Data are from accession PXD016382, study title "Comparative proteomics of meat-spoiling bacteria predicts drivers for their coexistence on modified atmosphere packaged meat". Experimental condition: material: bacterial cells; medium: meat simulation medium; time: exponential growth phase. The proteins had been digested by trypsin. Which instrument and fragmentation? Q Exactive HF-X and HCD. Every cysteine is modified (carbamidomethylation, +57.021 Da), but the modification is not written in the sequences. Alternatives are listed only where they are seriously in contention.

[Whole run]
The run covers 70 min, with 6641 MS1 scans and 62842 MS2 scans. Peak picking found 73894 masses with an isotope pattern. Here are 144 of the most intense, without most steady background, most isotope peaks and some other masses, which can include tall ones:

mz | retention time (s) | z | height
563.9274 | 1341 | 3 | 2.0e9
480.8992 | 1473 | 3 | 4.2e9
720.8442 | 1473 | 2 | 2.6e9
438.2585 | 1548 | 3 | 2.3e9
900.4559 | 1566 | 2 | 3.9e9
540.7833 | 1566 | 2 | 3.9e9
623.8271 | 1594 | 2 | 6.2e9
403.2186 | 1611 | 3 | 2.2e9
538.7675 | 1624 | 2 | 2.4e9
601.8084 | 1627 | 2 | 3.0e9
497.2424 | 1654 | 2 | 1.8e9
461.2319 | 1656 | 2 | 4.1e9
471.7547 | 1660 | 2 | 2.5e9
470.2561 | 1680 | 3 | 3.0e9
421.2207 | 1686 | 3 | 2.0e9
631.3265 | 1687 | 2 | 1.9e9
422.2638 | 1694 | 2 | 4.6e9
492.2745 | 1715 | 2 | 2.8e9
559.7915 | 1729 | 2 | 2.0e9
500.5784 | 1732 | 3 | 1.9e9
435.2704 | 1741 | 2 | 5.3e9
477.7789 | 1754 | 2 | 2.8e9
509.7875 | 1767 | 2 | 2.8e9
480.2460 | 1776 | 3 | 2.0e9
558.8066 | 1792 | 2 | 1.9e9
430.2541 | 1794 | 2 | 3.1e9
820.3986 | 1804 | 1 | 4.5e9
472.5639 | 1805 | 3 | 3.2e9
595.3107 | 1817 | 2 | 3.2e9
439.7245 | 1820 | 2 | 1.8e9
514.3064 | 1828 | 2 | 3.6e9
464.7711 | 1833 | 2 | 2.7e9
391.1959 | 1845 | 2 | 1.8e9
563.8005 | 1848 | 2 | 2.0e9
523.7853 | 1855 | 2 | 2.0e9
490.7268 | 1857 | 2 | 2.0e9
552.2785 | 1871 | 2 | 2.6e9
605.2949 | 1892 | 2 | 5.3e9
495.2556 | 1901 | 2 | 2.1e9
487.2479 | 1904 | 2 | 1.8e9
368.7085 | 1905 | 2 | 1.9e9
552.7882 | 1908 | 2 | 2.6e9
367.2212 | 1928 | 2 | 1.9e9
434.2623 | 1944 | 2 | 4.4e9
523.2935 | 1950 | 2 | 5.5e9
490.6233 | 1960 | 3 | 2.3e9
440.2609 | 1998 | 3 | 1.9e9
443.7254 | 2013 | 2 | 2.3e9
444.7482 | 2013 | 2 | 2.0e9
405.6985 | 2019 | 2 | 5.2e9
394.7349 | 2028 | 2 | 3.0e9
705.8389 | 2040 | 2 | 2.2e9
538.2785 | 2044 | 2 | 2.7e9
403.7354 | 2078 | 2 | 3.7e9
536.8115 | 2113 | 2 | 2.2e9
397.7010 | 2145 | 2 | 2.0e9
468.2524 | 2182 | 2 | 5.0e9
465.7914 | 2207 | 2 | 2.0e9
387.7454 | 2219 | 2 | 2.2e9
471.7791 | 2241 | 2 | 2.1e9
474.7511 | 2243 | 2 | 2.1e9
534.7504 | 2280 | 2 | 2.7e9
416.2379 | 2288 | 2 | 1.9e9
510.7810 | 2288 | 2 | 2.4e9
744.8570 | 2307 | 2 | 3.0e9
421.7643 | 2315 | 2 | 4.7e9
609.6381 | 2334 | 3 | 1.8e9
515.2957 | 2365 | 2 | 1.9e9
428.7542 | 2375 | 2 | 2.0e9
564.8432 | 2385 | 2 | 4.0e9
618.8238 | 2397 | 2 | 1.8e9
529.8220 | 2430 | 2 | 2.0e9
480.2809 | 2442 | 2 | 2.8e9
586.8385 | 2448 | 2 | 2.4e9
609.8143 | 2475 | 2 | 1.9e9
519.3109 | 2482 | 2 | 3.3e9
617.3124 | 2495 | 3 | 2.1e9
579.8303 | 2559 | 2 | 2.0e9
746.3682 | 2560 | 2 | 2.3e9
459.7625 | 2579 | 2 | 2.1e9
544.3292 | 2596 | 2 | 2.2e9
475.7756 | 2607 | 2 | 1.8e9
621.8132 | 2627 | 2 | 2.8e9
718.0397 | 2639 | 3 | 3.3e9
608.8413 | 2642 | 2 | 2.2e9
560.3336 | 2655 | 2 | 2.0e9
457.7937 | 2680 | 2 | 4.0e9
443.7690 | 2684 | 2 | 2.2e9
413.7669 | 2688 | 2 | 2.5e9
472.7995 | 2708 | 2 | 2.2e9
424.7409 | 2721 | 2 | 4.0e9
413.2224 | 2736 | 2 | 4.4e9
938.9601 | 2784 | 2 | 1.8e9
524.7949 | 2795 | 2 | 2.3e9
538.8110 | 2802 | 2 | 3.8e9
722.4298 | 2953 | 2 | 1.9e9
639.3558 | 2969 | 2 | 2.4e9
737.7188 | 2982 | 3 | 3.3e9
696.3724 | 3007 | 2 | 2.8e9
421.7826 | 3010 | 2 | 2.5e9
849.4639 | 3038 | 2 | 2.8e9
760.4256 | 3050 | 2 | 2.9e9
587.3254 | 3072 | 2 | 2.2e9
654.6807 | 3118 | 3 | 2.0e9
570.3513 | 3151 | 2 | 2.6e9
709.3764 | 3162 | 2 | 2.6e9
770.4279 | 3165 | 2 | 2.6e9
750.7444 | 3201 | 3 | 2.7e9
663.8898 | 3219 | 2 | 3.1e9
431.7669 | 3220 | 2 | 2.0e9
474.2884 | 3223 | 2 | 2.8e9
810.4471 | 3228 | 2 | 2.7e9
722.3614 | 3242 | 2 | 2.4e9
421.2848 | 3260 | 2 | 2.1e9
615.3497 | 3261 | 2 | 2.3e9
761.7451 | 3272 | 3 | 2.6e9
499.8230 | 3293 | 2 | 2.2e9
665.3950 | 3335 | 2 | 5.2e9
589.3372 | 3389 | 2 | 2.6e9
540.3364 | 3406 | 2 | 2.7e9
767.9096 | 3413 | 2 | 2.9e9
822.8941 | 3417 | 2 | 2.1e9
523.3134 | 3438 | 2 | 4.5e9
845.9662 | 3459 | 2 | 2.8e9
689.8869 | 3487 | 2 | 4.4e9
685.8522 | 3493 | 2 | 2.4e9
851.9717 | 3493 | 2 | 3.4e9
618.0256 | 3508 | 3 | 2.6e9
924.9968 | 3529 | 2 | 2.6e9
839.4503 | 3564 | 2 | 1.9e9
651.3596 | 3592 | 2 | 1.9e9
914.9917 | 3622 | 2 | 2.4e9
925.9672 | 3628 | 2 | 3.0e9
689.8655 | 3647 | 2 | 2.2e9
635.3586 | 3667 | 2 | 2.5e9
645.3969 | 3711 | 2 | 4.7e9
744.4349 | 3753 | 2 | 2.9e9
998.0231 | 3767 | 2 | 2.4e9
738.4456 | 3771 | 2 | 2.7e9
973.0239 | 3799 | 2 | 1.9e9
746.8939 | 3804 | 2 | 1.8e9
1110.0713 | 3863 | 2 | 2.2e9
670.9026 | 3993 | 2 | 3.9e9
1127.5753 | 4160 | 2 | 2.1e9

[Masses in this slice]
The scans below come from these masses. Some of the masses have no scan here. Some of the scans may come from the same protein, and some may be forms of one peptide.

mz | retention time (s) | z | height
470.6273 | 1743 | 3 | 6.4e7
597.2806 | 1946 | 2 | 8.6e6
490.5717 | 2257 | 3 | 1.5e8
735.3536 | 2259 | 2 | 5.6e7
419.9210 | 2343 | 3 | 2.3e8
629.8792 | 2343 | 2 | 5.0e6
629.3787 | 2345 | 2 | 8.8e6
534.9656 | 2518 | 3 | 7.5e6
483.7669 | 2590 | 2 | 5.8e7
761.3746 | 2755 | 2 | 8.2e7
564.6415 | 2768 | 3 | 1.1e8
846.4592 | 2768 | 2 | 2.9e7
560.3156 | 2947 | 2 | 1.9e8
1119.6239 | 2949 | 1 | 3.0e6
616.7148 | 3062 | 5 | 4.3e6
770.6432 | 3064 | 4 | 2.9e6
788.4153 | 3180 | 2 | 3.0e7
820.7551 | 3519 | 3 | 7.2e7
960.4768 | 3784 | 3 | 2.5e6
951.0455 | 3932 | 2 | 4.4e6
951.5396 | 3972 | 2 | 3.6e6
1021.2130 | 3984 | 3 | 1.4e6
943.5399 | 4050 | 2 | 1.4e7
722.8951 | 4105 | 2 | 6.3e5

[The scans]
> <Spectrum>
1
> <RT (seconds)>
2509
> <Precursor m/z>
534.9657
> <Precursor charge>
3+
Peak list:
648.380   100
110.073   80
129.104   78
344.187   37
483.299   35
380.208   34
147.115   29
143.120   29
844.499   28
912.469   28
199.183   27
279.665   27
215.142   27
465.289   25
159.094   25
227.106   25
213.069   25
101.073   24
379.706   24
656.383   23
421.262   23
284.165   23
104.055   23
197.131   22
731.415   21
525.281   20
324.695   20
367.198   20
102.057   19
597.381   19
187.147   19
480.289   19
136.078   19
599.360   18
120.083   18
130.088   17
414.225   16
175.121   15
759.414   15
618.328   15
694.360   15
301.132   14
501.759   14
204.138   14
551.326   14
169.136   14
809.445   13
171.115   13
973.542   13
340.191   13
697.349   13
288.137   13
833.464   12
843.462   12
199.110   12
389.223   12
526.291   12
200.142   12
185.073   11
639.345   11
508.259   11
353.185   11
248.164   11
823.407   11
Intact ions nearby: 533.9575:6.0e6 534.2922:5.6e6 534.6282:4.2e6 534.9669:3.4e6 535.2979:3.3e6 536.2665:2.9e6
Best match: HGILHEAWGPLGQGK as its M+3 isotope (probable)
Source protein: Aldo/keto reductase (RAK27_15560, A0AAW9K955)
Matched peaks:
m/z 101.073: Q immonium
m/z 102.057: E immonium
m/z 110.073: H immonium
m/z 129.104: y1-H2O
m/z 130.088: y1-NH3
m/z 147.115: y1
m/z 159.094: W immonium
m/z 204.138: y2
m/z 279.665: b5^2+
m/z 344.187: b6^2+
m/z 379.706: b7^2+
m/z 380.208: b7^2+ isotope
m/z 389.223: y4
m/z 421.262: b4
m/z 599.360: y6
m/z 656.383: y7

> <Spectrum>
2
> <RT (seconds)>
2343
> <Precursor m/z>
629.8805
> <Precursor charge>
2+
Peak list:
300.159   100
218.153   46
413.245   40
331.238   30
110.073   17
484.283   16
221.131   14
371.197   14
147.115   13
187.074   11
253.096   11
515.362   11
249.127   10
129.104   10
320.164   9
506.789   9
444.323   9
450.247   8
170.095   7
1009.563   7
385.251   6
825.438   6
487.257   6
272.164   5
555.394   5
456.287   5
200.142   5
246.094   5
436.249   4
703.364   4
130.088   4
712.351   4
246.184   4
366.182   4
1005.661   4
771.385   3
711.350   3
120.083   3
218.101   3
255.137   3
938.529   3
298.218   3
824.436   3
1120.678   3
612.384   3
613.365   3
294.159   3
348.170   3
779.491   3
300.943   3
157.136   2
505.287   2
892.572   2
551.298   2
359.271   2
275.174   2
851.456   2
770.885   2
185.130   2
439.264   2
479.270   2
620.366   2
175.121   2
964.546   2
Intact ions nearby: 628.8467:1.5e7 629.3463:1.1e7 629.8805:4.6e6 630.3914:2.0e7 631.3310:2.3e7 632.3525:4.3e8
Best match: HDLLSHPVLVK as its M+1 isotope (confident)
Source protein: Aldo/keto reductase (RAK27_15560, A0AAW9K955)
Matched peaks:
m/z 110.073: H immonium
m/z 129.104: y1-H2O
m/z 130.088: y1-NH3
m/z 147.115: y1
m/z 246.184: y2
m/z 253.096: b2
m/z 348.170: b3-H2O
m/z 359.271: y3
m/z 366.182: b3
m/z 450.247: b8^2+
m/z 479.270: b4
m/z 506.789: b9^2+
m/z 555.394: y5
m/z 620.366: p-H2O^2+
m/z 703.364: b6
m/z 779.491: y7
m/z 892.572: y8
m/z 1005.661: y9
m/z 1120.678: y10

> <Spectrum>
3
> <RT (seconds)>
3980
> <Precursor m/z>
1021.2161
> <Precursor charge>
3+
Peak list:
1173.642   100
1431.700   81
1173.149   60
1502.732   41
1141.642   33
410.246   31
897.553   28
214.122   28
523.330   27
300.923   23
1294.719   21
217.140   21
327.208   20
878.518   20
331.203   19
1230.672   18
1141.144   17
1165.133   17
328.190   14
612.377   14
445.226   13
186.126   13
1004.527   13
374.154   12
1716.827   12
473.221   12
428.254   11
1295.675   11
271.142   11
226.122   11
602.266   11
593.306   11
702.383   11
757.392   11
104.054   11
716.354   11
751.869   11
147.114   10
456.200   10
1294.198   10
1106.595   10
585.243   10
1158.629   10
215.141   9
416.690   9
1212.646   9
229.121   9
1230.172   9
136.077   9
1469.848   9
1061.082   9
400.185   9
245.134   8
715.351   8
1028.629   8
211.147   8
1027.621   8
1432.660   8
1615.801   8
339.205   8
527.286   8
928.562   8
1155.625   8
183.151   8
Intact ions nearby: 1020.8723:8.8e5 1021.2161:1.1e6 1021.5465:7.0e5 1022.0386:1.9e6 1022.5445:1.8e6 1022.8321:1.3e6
Best match: MANGVEIPQLGLGVFLVKEEDELN[+0.9840]M[+15.9949]AVK as its M+1 isotope (possible); MANGVEIPQLGLGVFLVKEEDELNM[+15.9949]AVK as its M+2 isotope (unlikely)
The 1 Da shift has two readings: isotope or deamidation.
Source protein: Aldo/keto reductase (RAK27_15560, A0AAW9K955)
Matched peaks for the leading candidate:
m/z 104.054: M immonium
m/z 147.114: y1
m/z 374.154: b4
m/z 445.226: a5
m/z 456.200: b5-NH3
m/z 473.221: b5
m/z 585.243: b6-NH3
m/z 602.266: b6
m/z 715.351: b7
m/z 716.354: b7 isotope
m/z 1004.527: y18^2+
m/z 1230.172: y22^2+
m/z 1230.672: y22^2+ isotope

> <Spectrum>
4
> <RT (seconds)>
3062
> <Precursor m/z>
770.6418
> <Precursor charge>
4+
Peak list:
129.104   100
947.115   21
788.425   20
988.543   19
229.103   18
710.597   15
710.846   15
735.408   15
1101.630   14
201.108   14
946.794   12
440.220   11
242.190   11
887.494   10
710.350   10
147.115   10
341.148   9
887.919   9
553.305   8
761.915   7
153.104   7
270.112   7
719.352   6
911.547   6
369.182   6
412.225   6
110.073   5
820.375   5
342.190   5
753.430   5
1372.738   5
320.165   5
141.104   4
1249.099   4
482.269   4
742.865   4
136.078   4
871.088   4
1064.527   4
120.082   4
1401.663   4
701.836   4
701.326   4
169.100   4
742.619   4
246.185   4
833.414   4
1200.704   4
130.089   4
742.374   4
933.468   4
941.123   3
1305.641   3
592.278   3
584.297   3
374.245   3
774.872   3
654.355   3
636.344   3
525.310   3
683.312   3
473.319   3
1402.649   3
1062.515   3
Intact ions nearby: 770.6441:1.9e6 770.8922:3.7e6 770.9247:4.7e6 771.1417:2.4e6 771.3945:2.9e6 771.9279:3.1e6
Best match: IKPMINQIETHPEFPQNELHEFMEK (probable)
Source protein: Aldo/keto reductase (RAK27_15560, A0AAW9K955)
Matched peaks:
m/z 110.073: H immonium
m/z 120.082: F immonium
m/z 129.104: y1-H2O
m/z 130.089: y1-NH3
m/z 147.115: y1
m/z 242.190: b2
m/z 592.278: y14^3+
m/z 683.312: y5
m/z 701.326: y11^2+
m/z 710.350: y23^4+
m/z 710.597: y23^4+ isotope
m/z 710.846: y23^4+ 2nd isotope
m/z 742.374: y24^4+
m/z 742.619: y24^4+ isotope
m/z 742.865: y24^4+ 2nd isotope
m/z 774.872: y12^2+
m/z 820.375: y6
m/z 887.919: y14^2+
m/z 933.468: y7
m/z 946.794: y23^3+
m/z 1062.515: y8
m/z 1249.099: y20^2+
m/z 1305.641: y21^2+
m/z 1401.663: y11
Likely co-fragmented peptide: APGDVLTVGEEVQVK/2 at m/z 770.93, with b2 169.100, y2 246.185, b4 341.148, y3 374.245, b5 440.220, b6 553.305, b7 654.355, b8 753.430, y7 788.425, y8 887.494, y9 988.543, y10 1101.630, y11 1200.704

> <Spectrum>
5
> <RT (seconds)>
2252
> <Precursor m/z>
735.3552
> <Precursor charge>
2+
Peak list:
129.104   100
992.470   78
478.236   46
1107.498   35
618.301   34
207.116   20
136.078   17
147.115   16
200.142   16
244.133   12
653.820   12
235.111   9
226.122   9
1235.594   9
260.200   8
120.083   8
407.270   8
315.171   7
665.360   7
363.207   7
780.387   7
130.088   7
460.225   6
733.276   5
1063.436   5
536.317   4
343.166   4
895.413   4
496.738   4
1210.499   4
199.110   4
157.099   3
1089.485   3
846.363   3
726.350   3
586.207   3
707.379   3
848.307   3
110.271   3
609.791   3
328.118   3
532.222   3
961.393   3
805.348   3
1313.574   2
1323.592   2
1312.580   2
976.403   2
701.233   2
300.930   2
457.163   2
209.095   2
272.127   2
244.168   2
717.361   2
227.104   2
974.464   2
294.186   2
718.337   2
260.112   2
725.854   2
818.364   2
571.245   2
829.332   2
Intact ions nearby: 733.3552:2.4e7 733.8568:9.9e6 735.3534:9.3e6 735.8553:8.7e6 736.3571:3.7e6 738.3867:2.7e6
Best match: YAKDPDDEEFLK (confident)
Source protein: Aldo/keto reductase (RAK27_15560, A0AAW9K955)
Matched peaks:
m/z 120.083: F immonium
m/z 129.104: y1-H2O
m/z 130.088: y1-NH3
m/z 136.078: Y immonium
m/z 147.115: y1
m/z 200.142: internal-AK
m/z 207.116: a2
m/z 235.111: b2
m/z 244.133: internal-KD
m/z 260.200: y2
m/z 315.171: internal-AKD
m/z 328.118: internal-DPD
m/z 363.207: b3
m/z 407.270: y3
m/z 457.163: internal-PDDE
m/z 460.225: b4-H2O
m/z 478.236: b4
m/z 496.738: y8^2+
m/z 532.222: b9^2+
m/z 536.317: y4
m/z 586.207: internal-PDDEE
m/z 609.791: y10-NH3^2+
m/z 618.301: y10^2+
m/z 653.820: y11^2+
m/z 665.360: y5
m/z 726.350: p-H2O^2+
m/z 733.276: internal-PDDEEF
m/z 780.387: y6
m/z 805.348: b7
m/z 895.413: y7
m/z 974.464: y8-H2O
m/z 992.470: y8
m/z 1063.436: b9
m/z 1089.485: y9-H2O
m/z 1107.498: y9
m/z 1210.499: b10
m/z 1235.594: y10
m/z 1323.592: b11

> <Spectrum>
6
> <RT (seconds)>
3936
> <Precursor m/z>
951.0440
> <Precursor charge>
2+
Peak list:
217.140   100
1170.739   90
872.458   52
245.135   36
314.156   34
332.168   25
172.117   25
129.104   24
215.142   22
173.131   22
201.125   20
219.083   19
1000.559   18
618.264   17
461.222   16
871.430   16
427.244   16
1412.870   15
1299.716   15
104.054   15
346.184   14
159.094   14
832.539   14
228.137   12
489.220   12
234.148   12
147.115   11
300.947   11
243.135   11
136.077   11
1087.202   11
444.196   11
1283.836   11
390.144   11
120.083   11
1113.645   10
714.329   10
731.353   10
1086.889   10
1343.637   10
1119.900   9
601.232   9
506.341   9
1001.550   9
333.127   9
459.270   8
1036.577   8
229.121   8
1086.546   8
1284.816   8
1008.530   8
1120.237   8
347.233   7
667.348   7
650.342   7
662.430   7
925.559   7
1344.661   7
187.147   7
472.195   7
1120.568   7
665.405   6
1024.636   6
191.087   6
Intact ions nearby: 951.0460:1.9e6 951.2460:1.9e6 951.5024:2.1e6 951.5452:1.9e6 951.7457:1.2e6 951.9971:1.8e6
Best match: M[+15.9949]ANGVEIPQLGLGVFLVK (confident)
Source protein: Aldo/keto reductase (RAK27_15560, A0AAW9K955)
Matched peaks:
m/z 104.054: M immonium
m/z 120.083: F immonium
m/z 129.104: y1-H2O
m/z 147.115: y1
m/z 191.087: a2
m/z 219.083: b2
m/z 228.137: internal-GLG
m/z 333.127: b3
m/z 461.222: a5
m/z 472.195: b5-NH3
m/z 489.220: b5
m/z 506.341: y4
m/z 601.232: b6-NH3
m/z 618.264: b6
m/z 662.430: y6
m/z 667.348: b7-CH4SO
m/z 714.329: b7-NH3
m/z 731.353: b7
m/z 832.539: y8
m/z 1170.739: y11
m/z 1283.836: y12
m/z 1412.870: y13

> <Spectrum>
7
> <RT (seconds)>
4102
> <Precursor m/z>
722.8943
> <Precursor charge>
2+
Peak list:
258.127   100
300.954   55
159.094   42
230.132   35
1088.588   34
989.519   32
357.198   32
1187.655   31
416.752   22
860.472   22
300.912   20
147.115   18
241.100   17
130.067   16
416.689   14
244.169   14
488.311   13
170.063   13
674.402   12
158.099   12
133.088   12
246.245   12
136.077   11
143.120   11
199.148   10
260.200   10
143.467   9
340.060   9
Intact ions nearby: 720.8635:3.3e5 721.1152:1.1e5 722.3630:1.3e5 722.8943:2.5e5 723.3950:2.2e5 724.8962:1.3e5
Best match: WAVVEWWDLIK (confident)
Source protein: tRNA dimethylallyltransferase (miaA, A0AAW9JUI8)
Matched peaks:
m/z 147.115: y1
m/z 159.094: W immonium
m/z 199.148: internal-VV
m/z 230.132: a2
m/z 258.127: b2
m/z 260.200: y2
m/z 357.198: b3
m/z 488.311: y4
m/z 674.402: y5
m/z 860.472: y6
m/z 989.519: y7
m/z 1088.588: y8
m/z 1187.655: y9

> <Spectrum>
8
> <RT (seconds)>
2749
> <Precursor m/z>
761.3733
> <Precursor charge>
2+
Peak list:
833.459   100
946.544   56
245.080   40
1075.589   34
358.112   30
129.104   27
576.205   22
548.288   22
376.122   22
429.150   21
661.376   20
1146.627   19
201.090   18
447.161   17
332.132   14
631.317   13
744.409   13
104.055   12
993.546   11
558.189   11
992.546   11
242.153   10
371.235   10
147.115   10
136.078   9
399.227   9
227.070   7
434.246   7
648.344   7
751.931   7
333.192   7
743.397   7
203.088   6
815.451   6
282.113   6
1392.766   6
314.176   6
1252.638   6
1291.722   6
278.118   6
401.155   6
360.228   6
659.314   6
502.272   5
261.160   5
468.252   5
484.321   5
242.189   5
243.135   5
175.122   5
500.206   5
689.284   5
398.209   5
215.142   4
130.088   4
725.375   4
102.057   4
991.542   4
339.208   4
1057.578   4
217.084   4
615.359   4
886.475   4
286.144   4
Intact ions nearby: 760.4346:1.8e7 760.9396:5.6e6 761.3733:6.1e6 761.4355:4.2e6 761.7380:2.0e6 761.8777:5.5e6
Best match: EDMAEIATLNTGTR (confident)
Source protein: Aldo/keto reductase (RAK27_15560, A0AAW9K955)
Matched peaks:
m/z 102.057: a1
m/z 104.055: M immonium
m/z 175.122: y1
m/z 201.090: internal-AE
m/z 203.088: internal-MA
m/z 215.142: internal-TL
m/z 217.084: a2
m/z 227.070: b2-H2O
m/z 243.135: internal-EI
m/z 245.080: b2
m/z 314.176: internal-AEI
m/z 332.132: internal-MAE
m/z 333.192: y3
m/z 358.112: b3-H2O
m/z 376.122: b3
m/z 429.150: b4-H2O
m/z 434.246: y4
m/z 447.161: b4
m/z 548.288: y5
m/z 558.189: b5-H2O
m/z 576.205: b5
m/z 661.376: y6
m/z 689.284: b6
m/z 744.409: y7-H2O
m/z 815.451: y8-H2O
m/z 833.459: y8
m/z 946.544: y9
m/z 1057.578: y10-H2O
m/z 1075.589: y10
m/z 1146.627: y11

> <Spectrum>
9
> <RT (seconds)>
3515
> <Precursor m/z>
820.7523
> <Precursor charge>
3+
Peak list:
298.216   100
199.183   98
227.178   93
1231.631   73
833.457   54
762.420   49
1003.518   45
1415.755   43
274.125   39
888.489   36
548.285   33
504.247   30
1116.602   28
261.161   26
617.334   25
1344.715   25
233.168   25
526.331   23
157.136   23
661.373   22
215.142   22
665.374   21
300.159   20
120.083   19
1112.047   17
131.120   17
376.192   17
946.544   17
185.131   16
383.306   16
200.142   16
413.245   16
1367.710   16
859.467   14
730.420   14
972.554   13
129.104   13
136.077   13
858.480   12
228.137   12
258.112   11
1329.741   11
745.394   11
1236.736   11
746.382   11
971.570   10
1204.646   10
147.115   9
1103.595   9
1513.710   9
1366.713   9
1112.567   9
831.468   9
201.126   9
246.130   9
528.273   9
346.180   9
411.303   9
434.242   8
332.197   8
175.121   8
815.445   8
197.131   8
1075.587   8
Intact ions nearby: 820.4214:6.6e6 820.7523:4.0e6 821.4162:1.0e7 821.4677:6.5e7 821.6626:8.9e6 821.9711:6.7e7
Best match: IFDFSLSKEDMAEIATLNTGTR as its M+1 isotope (probable)
Source protein: Aldo/keto reductase (RAK27_15560, A0AAW9K955)
Matched peaks:
m/z 120.083: F immonium
m/z 175.121: y1
m/z 233.168: a2
m/z 261.161: b2
m/z 376.192: b3
m/z 434.242: y4
m/z 548.285: y5
m/z 661.373: y6
m/z 745.394: y7-NH3
m/z 762.420: y7
m/z 815.445: y8-H2O
m/z 833.457: y8
m/z 946.544: y9
m/z 1075.587: y10
m/z 1513.710: b13

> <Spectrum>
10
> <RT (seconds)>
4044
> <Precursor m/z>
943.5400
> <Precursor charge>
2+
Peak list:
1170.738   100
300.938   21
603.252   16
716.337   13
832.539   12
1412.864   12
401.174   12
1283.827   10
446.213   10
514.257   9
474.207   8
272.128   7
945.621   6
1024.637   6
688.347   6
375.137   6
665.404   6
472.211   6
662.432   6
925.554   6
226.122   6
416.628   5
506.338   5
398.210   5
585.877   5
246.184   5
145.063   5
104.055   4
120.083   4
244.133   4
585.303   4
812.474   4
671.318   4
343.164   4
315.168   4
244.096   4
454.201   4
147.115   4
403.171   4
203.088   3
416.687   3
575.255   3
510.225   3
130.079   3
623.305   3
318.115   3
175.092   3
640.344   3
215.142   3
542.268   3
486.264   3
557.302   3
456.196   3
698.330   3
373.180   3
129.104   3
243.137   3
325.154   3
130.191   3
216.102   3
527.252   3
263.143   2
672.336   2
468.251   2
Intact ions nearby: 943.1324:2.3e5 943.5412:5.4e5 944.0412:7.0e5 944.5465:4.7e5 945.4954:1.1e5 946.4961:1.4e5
Compared with scan 6, this peptide measures about 15.01 Da lighter. Shared peaks include that scan's y1, y4, y6, y8, y11, y12 and y13. Shifted by that mass: scan 6's b3 to 318.115, b5 to 474.207, b6 to 603.252, b7 to 716.337.
Best match: MAN[+0.9840]GVEIPQLGLGVFLVK (confident)
Source protein: Aldo/keto reductase (RAK27_15560, A0AAW9K955)
Matched peaks:
m/z 104.055: M immonium
m/z 120.083: F immonium
m/z 129.104: y1-H2O
m/z 147.115: y1
m/z 175.092: a2
m/z 203.088: b2
m/z 215.142: internal-EI-CO
m/z 226.122: internal-PQ
m/z 243.137: internal-EI
m/z 244.096: internal-AN[+0.9840]G
m/z 246.184: y2
m/z 272.128: internal-N[+0.9840]GV
m/z 318.115: b3
m/z 343.164: internal-AN[+0.9840]GV
m/z 375.137: b4
m/z 401.174: internal-N[+0.9840]GVE
m/z 446.213: a5
m/z 456.196: b5-H2O
m/z 468.251: internal-EIPQ
m/z 474.207: b5
m/z 506.338: y4
m/z 575.255: a6
m/z 585.877: y11^2+
m/z 603.252: b6
m/z 662.432: y6
m/z 698.330: b7-H2O
m/z 716.337: b7
m/z 832.539: y8
m/z 945.621: y9
m/z 1170.738: y11
m/z 1283.827: y12
m/z 1412.864: y13

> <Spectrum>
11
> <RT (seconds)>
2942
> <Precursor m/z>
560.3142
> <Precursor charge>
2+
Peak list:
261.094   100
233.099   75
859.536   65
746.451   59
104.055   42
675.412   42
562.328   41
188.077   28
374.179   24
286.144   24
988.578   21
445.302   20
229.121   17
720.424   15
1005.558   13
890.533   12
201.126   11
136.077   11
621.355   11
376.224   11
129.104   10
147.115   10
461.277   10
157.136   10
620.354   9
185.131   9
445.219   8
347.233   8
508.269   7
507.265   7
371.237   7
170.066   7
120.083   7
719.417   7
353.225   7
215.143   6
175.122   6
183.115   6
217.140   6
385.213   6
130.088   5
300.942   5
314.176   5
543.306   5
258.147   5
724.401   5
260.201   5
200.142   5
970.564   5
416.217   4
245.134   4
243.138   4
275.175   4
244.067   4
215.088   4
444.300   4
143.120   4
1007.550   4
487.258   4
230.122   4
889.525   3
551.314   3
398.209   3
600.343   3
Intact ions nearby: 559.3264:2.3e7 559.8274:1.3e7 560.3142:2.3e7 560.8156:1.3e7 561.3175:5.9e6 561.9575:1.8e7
Best match: MELAITNSLK (confident)
Source protein: Aldo/keto reductase (RAK27_15560, A0AAW9K955)
Matched peaks:
m/z 104.055: M immonium
m/z 129.104: y1-H2O
m/z 130.088: y1-NH3
m/z 147.115: y1
m/z 157.136: internal-LA-CO
m/z 183.115: internal-SL-H2O
m/z 185.131: internal-LA
m/z 201.126: internal-SL
m/z 215.143: internal-IT
m/z 233.099: a2
m/z 243.138: internal-EL
m/z 260.201: y2
m/z 261.094: b2
m/z 314.176: internal-ELA
m/z 347.233: y3
m/z 374.179: b3
m/z 416.217: internal-ITNS
m/z 445.219: b4
m/z 461.277: y4
m/z 551.314: p-H2O^2+
m/z 562.328: y5
m/z 675.412: y6
m/z 746.451: y7
m/z 859.536: y8
m/z 970.564: y9-H2O
m/z 988.578: y9
Likely co-fragmented peptide: IDGLVIMTQK/2 at m/z 559.33, with b2 229.121, y2 275.175, b3 286.144, y3 376.224, y4 507.265, y5 620.354, y6 719.417, y8 889.525

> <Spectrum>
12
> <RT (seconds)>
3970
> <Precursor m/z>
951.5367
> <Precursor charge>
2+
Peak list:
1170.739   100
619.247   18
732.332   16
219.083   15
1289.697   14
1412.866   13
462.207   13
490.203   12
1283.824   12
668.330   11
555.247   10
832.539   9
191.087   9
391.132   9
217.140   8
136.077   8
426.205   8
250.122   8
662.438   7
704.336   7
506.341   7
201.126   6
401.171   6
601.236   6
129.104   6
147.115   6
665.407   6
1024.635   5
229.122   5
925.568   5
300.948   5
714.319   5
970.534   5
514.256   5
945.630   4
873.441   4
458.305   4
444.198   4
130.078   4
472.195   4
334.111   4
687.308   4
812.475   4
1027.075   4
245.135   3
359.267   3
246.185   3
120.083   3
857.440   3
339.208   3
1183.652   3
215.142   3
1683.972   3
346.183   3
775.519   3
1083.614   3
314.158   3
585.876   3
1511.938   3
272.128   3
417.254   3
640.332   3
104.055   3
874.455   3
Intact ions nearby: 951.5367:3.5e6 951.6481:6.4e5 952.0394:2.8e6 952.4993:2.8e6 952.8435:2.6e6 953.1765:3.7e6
Against scan 6, this peptide measures about 0.99 Da heavier. Recurring here: scan 6's b2, y1, y4, y6, y8, y11, y12 and y13. Shifted by that mass: scan 6's b3 to 334.111, b5 to 490.203, b6 to 619.247, b7 to 732.332.
Best match: M[+15.9949]AN[+0.9840]GVEIPQLGLGVFLVK (confident)
Source protein: Aldo/keto reductase (RAK27_15560, A0AAW9K955)
Matched peaks:
m/z 104.055: M immonium
m/z 120.083: F immonium
m/z 129.104: y1-H2O
m/z 147.115: y1
m/z 191.087: a2
m/z 201.126: internal-VE-CO
m/z 219.083: b2
m/z 229.122: internal-VE
m/z 246.185: y2
m/z 272.128: internal-N[+0.9840]GV
m/z 334.111: b3
m/z 339.208: internal-IPQ
m/z 359.267: y3
m/z 391.132: b4
m/z 401.171: internal-N[+0.9840]GVE
m/z 417.254: internal-LGVF
m/z 426.205: b5-CH4SO
m/z 462.207: a5
m/z 472.195: b5-H2O
m/z 490.203: b5
m/z 506.341: y4
m/z 555.247: b6-CH4SO
m/z 585.876: y11^2+
m/z 601.236: b6-H2O
m/z 619.247: b6
m/z 662.438: y6
m/z 668.330: b7-CH4SO
m/z 704.336: a7
m/z 714.319: b7-H2O
m/z 732.332: b7
m/z 775.519: y7
m/z 832.539: y8
m/z 945.630: y9
m/z 1170.739: y11
m/z 1283.824: y12
m/z 1412.866: y13
m/z 1511.938: y14
m/z 1683.972: y16

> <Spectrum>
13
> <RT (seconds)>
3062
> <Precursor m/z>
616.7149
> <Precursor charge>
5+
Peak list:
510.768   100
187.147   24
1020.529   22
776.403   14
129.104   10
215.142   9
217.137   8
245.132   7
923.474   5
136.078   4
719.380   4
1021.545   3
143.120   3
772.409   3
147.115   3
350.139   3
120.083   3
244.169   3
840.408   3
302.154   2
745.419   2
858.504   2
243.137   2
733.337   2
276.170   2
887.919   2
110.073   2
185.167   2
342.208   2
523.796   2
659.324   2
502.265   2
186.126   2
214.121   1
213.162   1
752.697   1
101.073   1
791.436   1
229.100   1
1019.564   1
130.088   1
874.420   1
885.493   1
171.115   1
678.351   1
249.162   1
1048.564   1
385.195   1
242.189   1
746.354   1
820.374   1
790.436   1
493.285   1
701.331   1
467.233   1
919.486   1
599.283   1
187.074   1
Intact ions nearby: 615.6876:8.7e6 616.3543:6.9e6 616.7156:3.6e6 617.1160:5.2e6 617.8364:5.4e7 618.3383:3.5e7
Same neutral mass as scan 4, at another charge and at about the same time. Shared peaks include scan 4's b2, y1, y6, y11^2+ and y14^2+.
Best match: IKPMINQIETHPEFPQNELHEFMEK (probable)
Source protein: Aldo/keto reductase (RAK27_15560, A0AAW9K955)
Matched peaks:
m/z 101.073: Q immonium
m/z 110.073: H immonium
m/z 120.083: F immonium
m/z 129.104: y1-H2O
m/z 130.088: y1-NH3
m/z 147.115: y1
m/z 242.189: b2
m/z 467.233: y7^2+
m/z 701.331: y11^2+
m/z 820.374: y6
m/z 887.919: y14^2+

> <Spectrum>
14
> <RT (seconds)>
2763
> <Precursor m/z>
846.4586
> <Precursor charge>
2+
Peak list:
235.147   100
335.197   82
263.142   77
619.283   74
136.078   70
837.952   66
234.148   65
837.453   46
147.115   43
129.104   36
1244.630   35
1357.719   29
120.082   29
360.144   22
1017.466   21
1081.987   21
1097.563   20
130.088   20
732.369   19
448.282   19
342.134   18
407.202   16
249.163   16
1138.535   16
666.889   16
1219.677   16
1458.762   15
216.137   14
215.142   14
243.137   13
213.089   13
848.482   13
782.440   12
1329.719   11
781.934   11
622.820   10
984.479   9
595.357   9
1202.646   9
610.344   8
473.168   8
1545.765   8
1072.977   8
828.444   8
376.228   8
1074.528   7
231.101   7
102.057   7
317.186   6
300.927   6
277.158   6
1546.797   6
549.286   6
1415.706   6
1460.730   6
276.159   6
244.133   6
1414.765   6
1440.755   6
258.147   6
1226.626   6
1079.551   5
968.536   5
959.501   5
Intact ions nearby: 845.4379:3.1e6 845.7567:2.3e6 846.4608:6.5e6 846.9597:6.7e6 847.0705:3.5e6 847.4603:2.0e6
Best match: ETEIPREELFITSK (confident)
Source protein: Aldo/keto reductase (RAK27_15560, A0AAW9K955)
Matched peaks:
m/z 102.057: a1
m/z 120.082: F immonium
m/z 129.104: y1-H2O
m/z 130.088: y1-NH3
m/z 147.115: y1
m/z 213.089: b2-H2O
m/z 215.142: internal-IT
m/z 216.137: y2-H2O
m/z 231.101: b2
m/z 234.148: y2
m/z 243.137: internal-EI
m/z 317.186: y3-H2O
m/z 335.197: y3
m/z 342.134: b3-H2O
m/z 360.144: b3
m/z 448.282: y4
m/z 549.286: b9^2+
m/z 595.357: y5
m/z 610.344: y10^2+
m/z 622.820: b10^2+
m/z 666.889: y11^2+
m/z 781.934: y13^2+
m/z 782.440: y13^2+ isotope
m/z 837.453: p-H2O^2+
m/z 837.952: p-H2O^2+ isotope
m/z 984.479: b8
m/z 1079.551: b9-H2O
m/z 1097.563: b9
m/z 1219.677: y10
m/z 1226.626: b10-H2O
m/z 1244.630: b10
m/z 1329.719: a11
m/z 1357.719: b11
m/z 1440.755: b12-H2O
m/z 1458.762: b12

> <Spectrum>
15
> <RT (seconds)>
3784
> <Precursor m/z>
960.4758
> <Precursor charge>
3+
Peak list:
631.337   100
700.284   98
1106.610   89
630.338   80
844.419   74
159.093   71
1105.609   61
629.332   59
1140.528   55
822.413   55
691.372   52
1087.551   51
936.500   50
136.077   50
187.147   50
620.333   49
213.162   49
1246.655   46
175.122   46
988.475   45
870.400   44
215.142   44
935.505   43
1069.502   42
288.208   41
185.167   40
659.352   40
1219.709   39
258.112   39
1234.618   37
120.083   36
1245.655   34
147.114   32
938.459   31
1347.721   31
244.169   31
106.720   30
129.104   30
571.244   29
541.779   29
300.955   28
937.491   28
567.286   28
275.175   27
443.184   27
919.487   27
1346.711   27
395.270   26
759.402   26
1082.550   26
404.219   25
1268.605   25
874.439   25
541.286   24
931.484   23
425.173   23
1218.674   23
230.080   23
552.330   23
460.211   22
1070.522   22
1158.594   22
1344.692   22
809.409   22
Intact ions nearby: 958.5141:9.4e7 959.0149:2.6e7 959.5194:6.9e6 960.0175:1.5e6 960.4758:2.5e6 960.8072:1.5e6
Best match: LIHWASPNYIETWQAMEELYEAGK (probable)
Source protein: Aldo/keto reductase (RAK27_15560, A0AAW9K955)
Matched peaks:
m/z 129.104: y1-H2O
m/z 136.077: Y immonium
m/z 147.114: y1
m/z 159.093: W immonium
m/z 275.175: y3
m/z 404.219: y4
m/z 541.779: b9^2+
m/z 567.286: y5
m/z 809.409: y7
m/z 919.487: b8
m/z 938.459: y8
m/z 1069.502: y9
m/z 1082.550: b9
m/z 1140.528: y10
m/z 1268.605: y11

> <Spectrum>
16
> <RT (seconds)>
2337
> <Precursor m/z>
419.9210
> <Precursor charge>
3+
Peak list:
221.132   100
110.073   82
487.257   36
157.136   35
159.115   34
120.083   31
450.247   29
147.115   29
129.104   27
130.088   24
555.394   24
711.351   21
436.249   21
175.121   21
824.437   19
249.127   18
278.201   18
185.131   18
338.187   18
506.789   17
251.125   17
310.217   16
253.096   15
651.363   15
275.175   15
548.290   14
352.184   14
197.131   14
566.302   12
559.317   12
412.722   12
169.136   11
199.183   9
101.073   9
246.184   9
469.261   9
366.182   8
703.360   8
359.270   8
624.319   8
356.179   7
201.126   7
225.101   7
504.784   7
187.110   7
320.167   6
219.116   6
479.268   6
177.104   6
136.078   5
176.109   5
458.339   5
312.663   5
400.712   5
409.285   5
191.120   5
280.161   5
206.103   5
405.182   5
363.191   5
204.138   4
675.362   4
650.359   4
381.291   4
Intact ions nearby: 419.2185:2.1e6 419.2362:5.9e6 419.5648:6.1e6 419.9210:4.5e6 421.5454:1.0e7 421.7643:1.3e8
Best match: HDLLSHPVLVK (confident)
Source protein: Aldo/keto reductase (RAK27_15560, A0AAW9K955)
Matched peaks:
m/z 110.073: H immonium
m/z 129.104: y1-H2O
m/z 130.088: y1-NH3
m/z 147.115: y1
m/z 225.101: a2
m/z 246.184: y2
m/z 253.096: b2
m/z 278.201: y5^2+
m/z 310.217: internal-PVL
m/z 338.187: a3
m/z 352.184: b6^2+
m/z 359.270: y3
m/z 366.182: b3
m/z 400.712: b7^2+
m/z 409.285: internal-PVLV
m/z 450.247: b8^2+
m/z 458.339: y4
m/z 479.268: b4
m/z 506.789: b9^2+
m/z 548.290: b5-H2O
m/z 555.394: y5
m/z 566.302: b5
m/z 675.362: a6
m/z 703.360: b6

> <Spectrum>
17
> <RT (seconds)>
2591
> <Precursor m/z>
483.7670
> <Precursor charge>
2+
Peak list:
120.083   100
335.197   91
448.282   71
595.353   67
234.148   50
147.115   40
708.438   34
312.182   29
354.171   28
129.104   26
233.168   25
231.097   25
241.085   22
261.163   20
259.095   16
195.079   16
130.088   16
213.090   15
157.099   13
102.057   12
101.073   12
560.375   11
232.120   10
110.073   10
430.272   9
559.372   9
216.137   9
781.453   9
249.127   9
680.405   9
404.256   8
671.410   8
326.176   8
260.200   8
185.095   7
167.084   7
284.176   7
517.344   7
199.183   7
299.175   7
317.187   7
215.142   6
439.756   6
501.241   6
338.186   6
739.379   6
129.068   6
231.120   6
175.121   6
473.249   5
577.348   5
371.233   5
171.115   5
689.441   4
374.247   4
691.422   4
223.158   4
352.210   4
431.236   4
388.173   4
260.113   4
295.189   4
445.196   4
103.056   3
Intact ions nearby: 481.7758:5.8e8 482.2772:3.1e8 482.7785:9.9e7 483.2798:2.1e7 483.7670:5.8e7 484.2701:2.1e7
Against scan 14, the neutral mass is about 725.38 Da lighter. The peaks in common include scan 14's y1, y2, y3, y4 and y5. Shifted by that mass: that scan's b8 to 259.095 (b2 here).
Best match: EELFITSK (probable); EEIFITSK (unlikely)
Leucine and isoleucine cannot be told apart here.
Source protein: Aldo/keto reductase (RAK27_15560, A0AAW9K955)
Matched peaks for the leading candidate:
m/z 102.057: a1
m/z 120.083: F immonium
m/z 129.104: y1-H2O
m/z 130.088: y1-NH3
m/z 147.115: y1
m/z 215.142: internal-IT
m/z 216.137: y2-H2O
m/z 233.168: internal-LF-CO
m/z 234.148: y2
m/z 241.085: b2-H2O
m/z 259.095: b2
m/z 261.163: internal-LF
m/z 317.187: y3-H2O
m/z 335.197: y3
m/z 354.171: b3-H2O
m/z 374.247: internal-LFI
m/z 430.272: y4-H2O
m/z 448.282: y4
m/z 501.241: b4-H2O
m/z 577.348: y5-H2O
m/z 595.353: y5
m/z 708.438: y6

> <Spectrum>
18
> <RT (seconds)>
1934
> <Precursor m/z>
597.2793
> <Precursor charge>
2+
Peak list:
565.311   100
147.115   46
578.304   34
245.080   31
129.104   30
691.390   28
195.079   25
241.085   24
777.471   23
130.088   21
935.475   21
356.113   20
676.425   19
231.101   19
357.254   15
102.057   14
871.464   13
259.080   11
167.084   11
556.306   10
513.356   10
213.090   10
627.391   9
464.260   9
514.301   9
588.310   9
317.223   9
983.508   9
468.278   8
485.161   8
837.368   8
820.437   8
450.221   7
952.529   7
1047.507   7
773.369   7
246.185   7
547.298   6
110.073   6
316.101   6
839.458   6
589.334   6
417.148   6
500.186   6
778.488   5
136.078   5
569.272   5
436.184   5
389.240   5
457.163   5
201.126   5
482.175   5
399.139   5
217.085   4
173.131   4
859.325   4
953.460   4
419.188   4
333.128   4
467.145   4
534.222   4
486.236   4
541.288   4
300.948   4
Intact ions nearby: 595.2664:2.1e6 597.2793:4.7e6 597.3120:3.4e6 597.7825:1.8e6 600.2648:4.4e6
Best match: EEDELNM[+15.9949]AVK (confident)
Source protein: Aldo/keto reductase (RAK27_15560, A0AAW9K955)
Matched peaks:
m/z 102.057: a1
m/z 129.104: y1-H2O
m/z 130.088: y1-NH3
m/z 147.115: y1
m/z 231.101: a2
m/z 241.085: b2-H2O
m/z 246.185: y2
m/z 317.223: y3
m/z 333.128: internal-NM[+15.9949]A
m/z 356.113: b3-H2O
m/z 464.260: y4
m/z 485.161: b4-H2O
m/z 578.304: y5
m/z 627.391: y6-CH4SO
m/z 691.390: y6
m/z 820.437: y7
m/z 859.325: b7-H2O
m/z 871.464: y8-CH4SO

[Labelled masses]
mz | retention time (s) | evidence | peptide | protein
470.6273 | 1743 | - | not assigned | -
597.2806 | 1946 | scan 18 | EEDELNM[+15.9949]AVK | Aldo/keto reductase (A0AAW9K955)
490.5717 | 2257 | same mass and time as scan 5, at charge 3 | YAKDPDDEEFLK | Aldo/keto reductase (A0AAW9K955)
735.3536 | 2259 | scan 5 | YAKDPDDEEFLK | Aldo/keto reductase (A0AAW9K955)
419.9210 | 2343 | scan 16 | HDLLSHPVLVK | Aldo/keto reductase (A0AAW9K955)
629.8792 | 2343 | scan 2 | HDLLSHPVLVK as its M+1 isotope | Aldo/keto reductase (A0AAW9K955)
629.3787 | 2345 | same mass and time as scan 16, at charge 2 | HDLLSHPVLVK | Aldo/keto reductase (A0AAW9K955)
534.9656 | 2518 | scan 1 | HGILHEAWGPLGQGK as its M+3 isotope | Aldo/keto reductase (A0AAW9K955)
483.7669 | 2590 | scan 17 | EELFITSK | Aldo/keto reductase (A0AAW9K955)
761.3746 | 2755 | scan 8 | EDMAEIATLNTGTR | Aldo/keto reductase (A0AAW9K955)
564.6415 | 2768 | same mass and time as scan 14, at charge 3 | ETEIPREELFITSK | Aldo/keto reductase (A0AAW9K955)
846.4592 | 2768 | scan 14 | ETEIPREELFITSK | Aldo/keto reductase (A0AAW9K955)
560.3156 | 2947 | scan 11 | MELAITNSLK | Aldo/keto reductase (A0AAW9K955)
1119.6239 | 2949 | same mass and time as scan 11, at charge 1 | MELAITNSLK | Aldo/keto reductase (A0AAW9K955)
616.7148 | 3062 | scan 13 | IKPMINQIETHPEFPQNELHEFMEK | Aldo/keto reductase (A0AAW9K955)
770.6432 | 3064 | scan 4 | IKPMINQIETHPEFPQNELHEFMEK | Aldo/keto reductase (A0AAW9K955)
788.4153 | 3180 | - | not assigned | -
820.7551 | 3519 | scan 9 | IFDFSLSKEDMAEIATLNTGTR as its M+1 isotope | Aldo/keto reductase (A0AAW9K955)
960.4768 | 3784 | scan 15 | LIHWASPNYIETWQAMEELYEAGK | Aldo/keto reductase (A0AAW9K955)
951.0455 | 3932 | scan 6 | M[+15.9949]ANGVEIPQLGLGVFLVK | Aldo/keto reductase (A0AAW9K955)
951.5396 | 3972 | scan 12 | M[+15.9949]AN[+0.9840]GVEIPQLGLGVFLVK | Aldo/keto reductase (A0AAW9K955)
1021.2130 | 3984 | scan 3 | MANGVEIPQLGLGVFLVKEEDELN[+0.9840]M[+15.9949]AVK as its M+1 isotope (uncertain) | Aldo/keto reductase (A0AAW9K955)
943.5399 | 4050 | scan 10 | MAN[+0.9840]GVEIPQLGLGVFLVK | Aldo/keto reductase (A0AAW9K955)
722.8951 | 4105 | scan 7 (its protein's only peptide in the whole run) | WAVVEWWDLIK | miaA (rests on one peptide)

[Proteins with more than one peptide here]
- Scans 1, 2, 3, 4, 5, 6, 8, 9, 10, 11, 12, 13, 14, 15, 16, 17 and 18: 13 peptides of Aldo/keto reductase (RAK27_15560, A0AAW9K955). These scans cover residues 1-38, 66-79, 110-133, 156-206 and 246-279 of its 286 residues.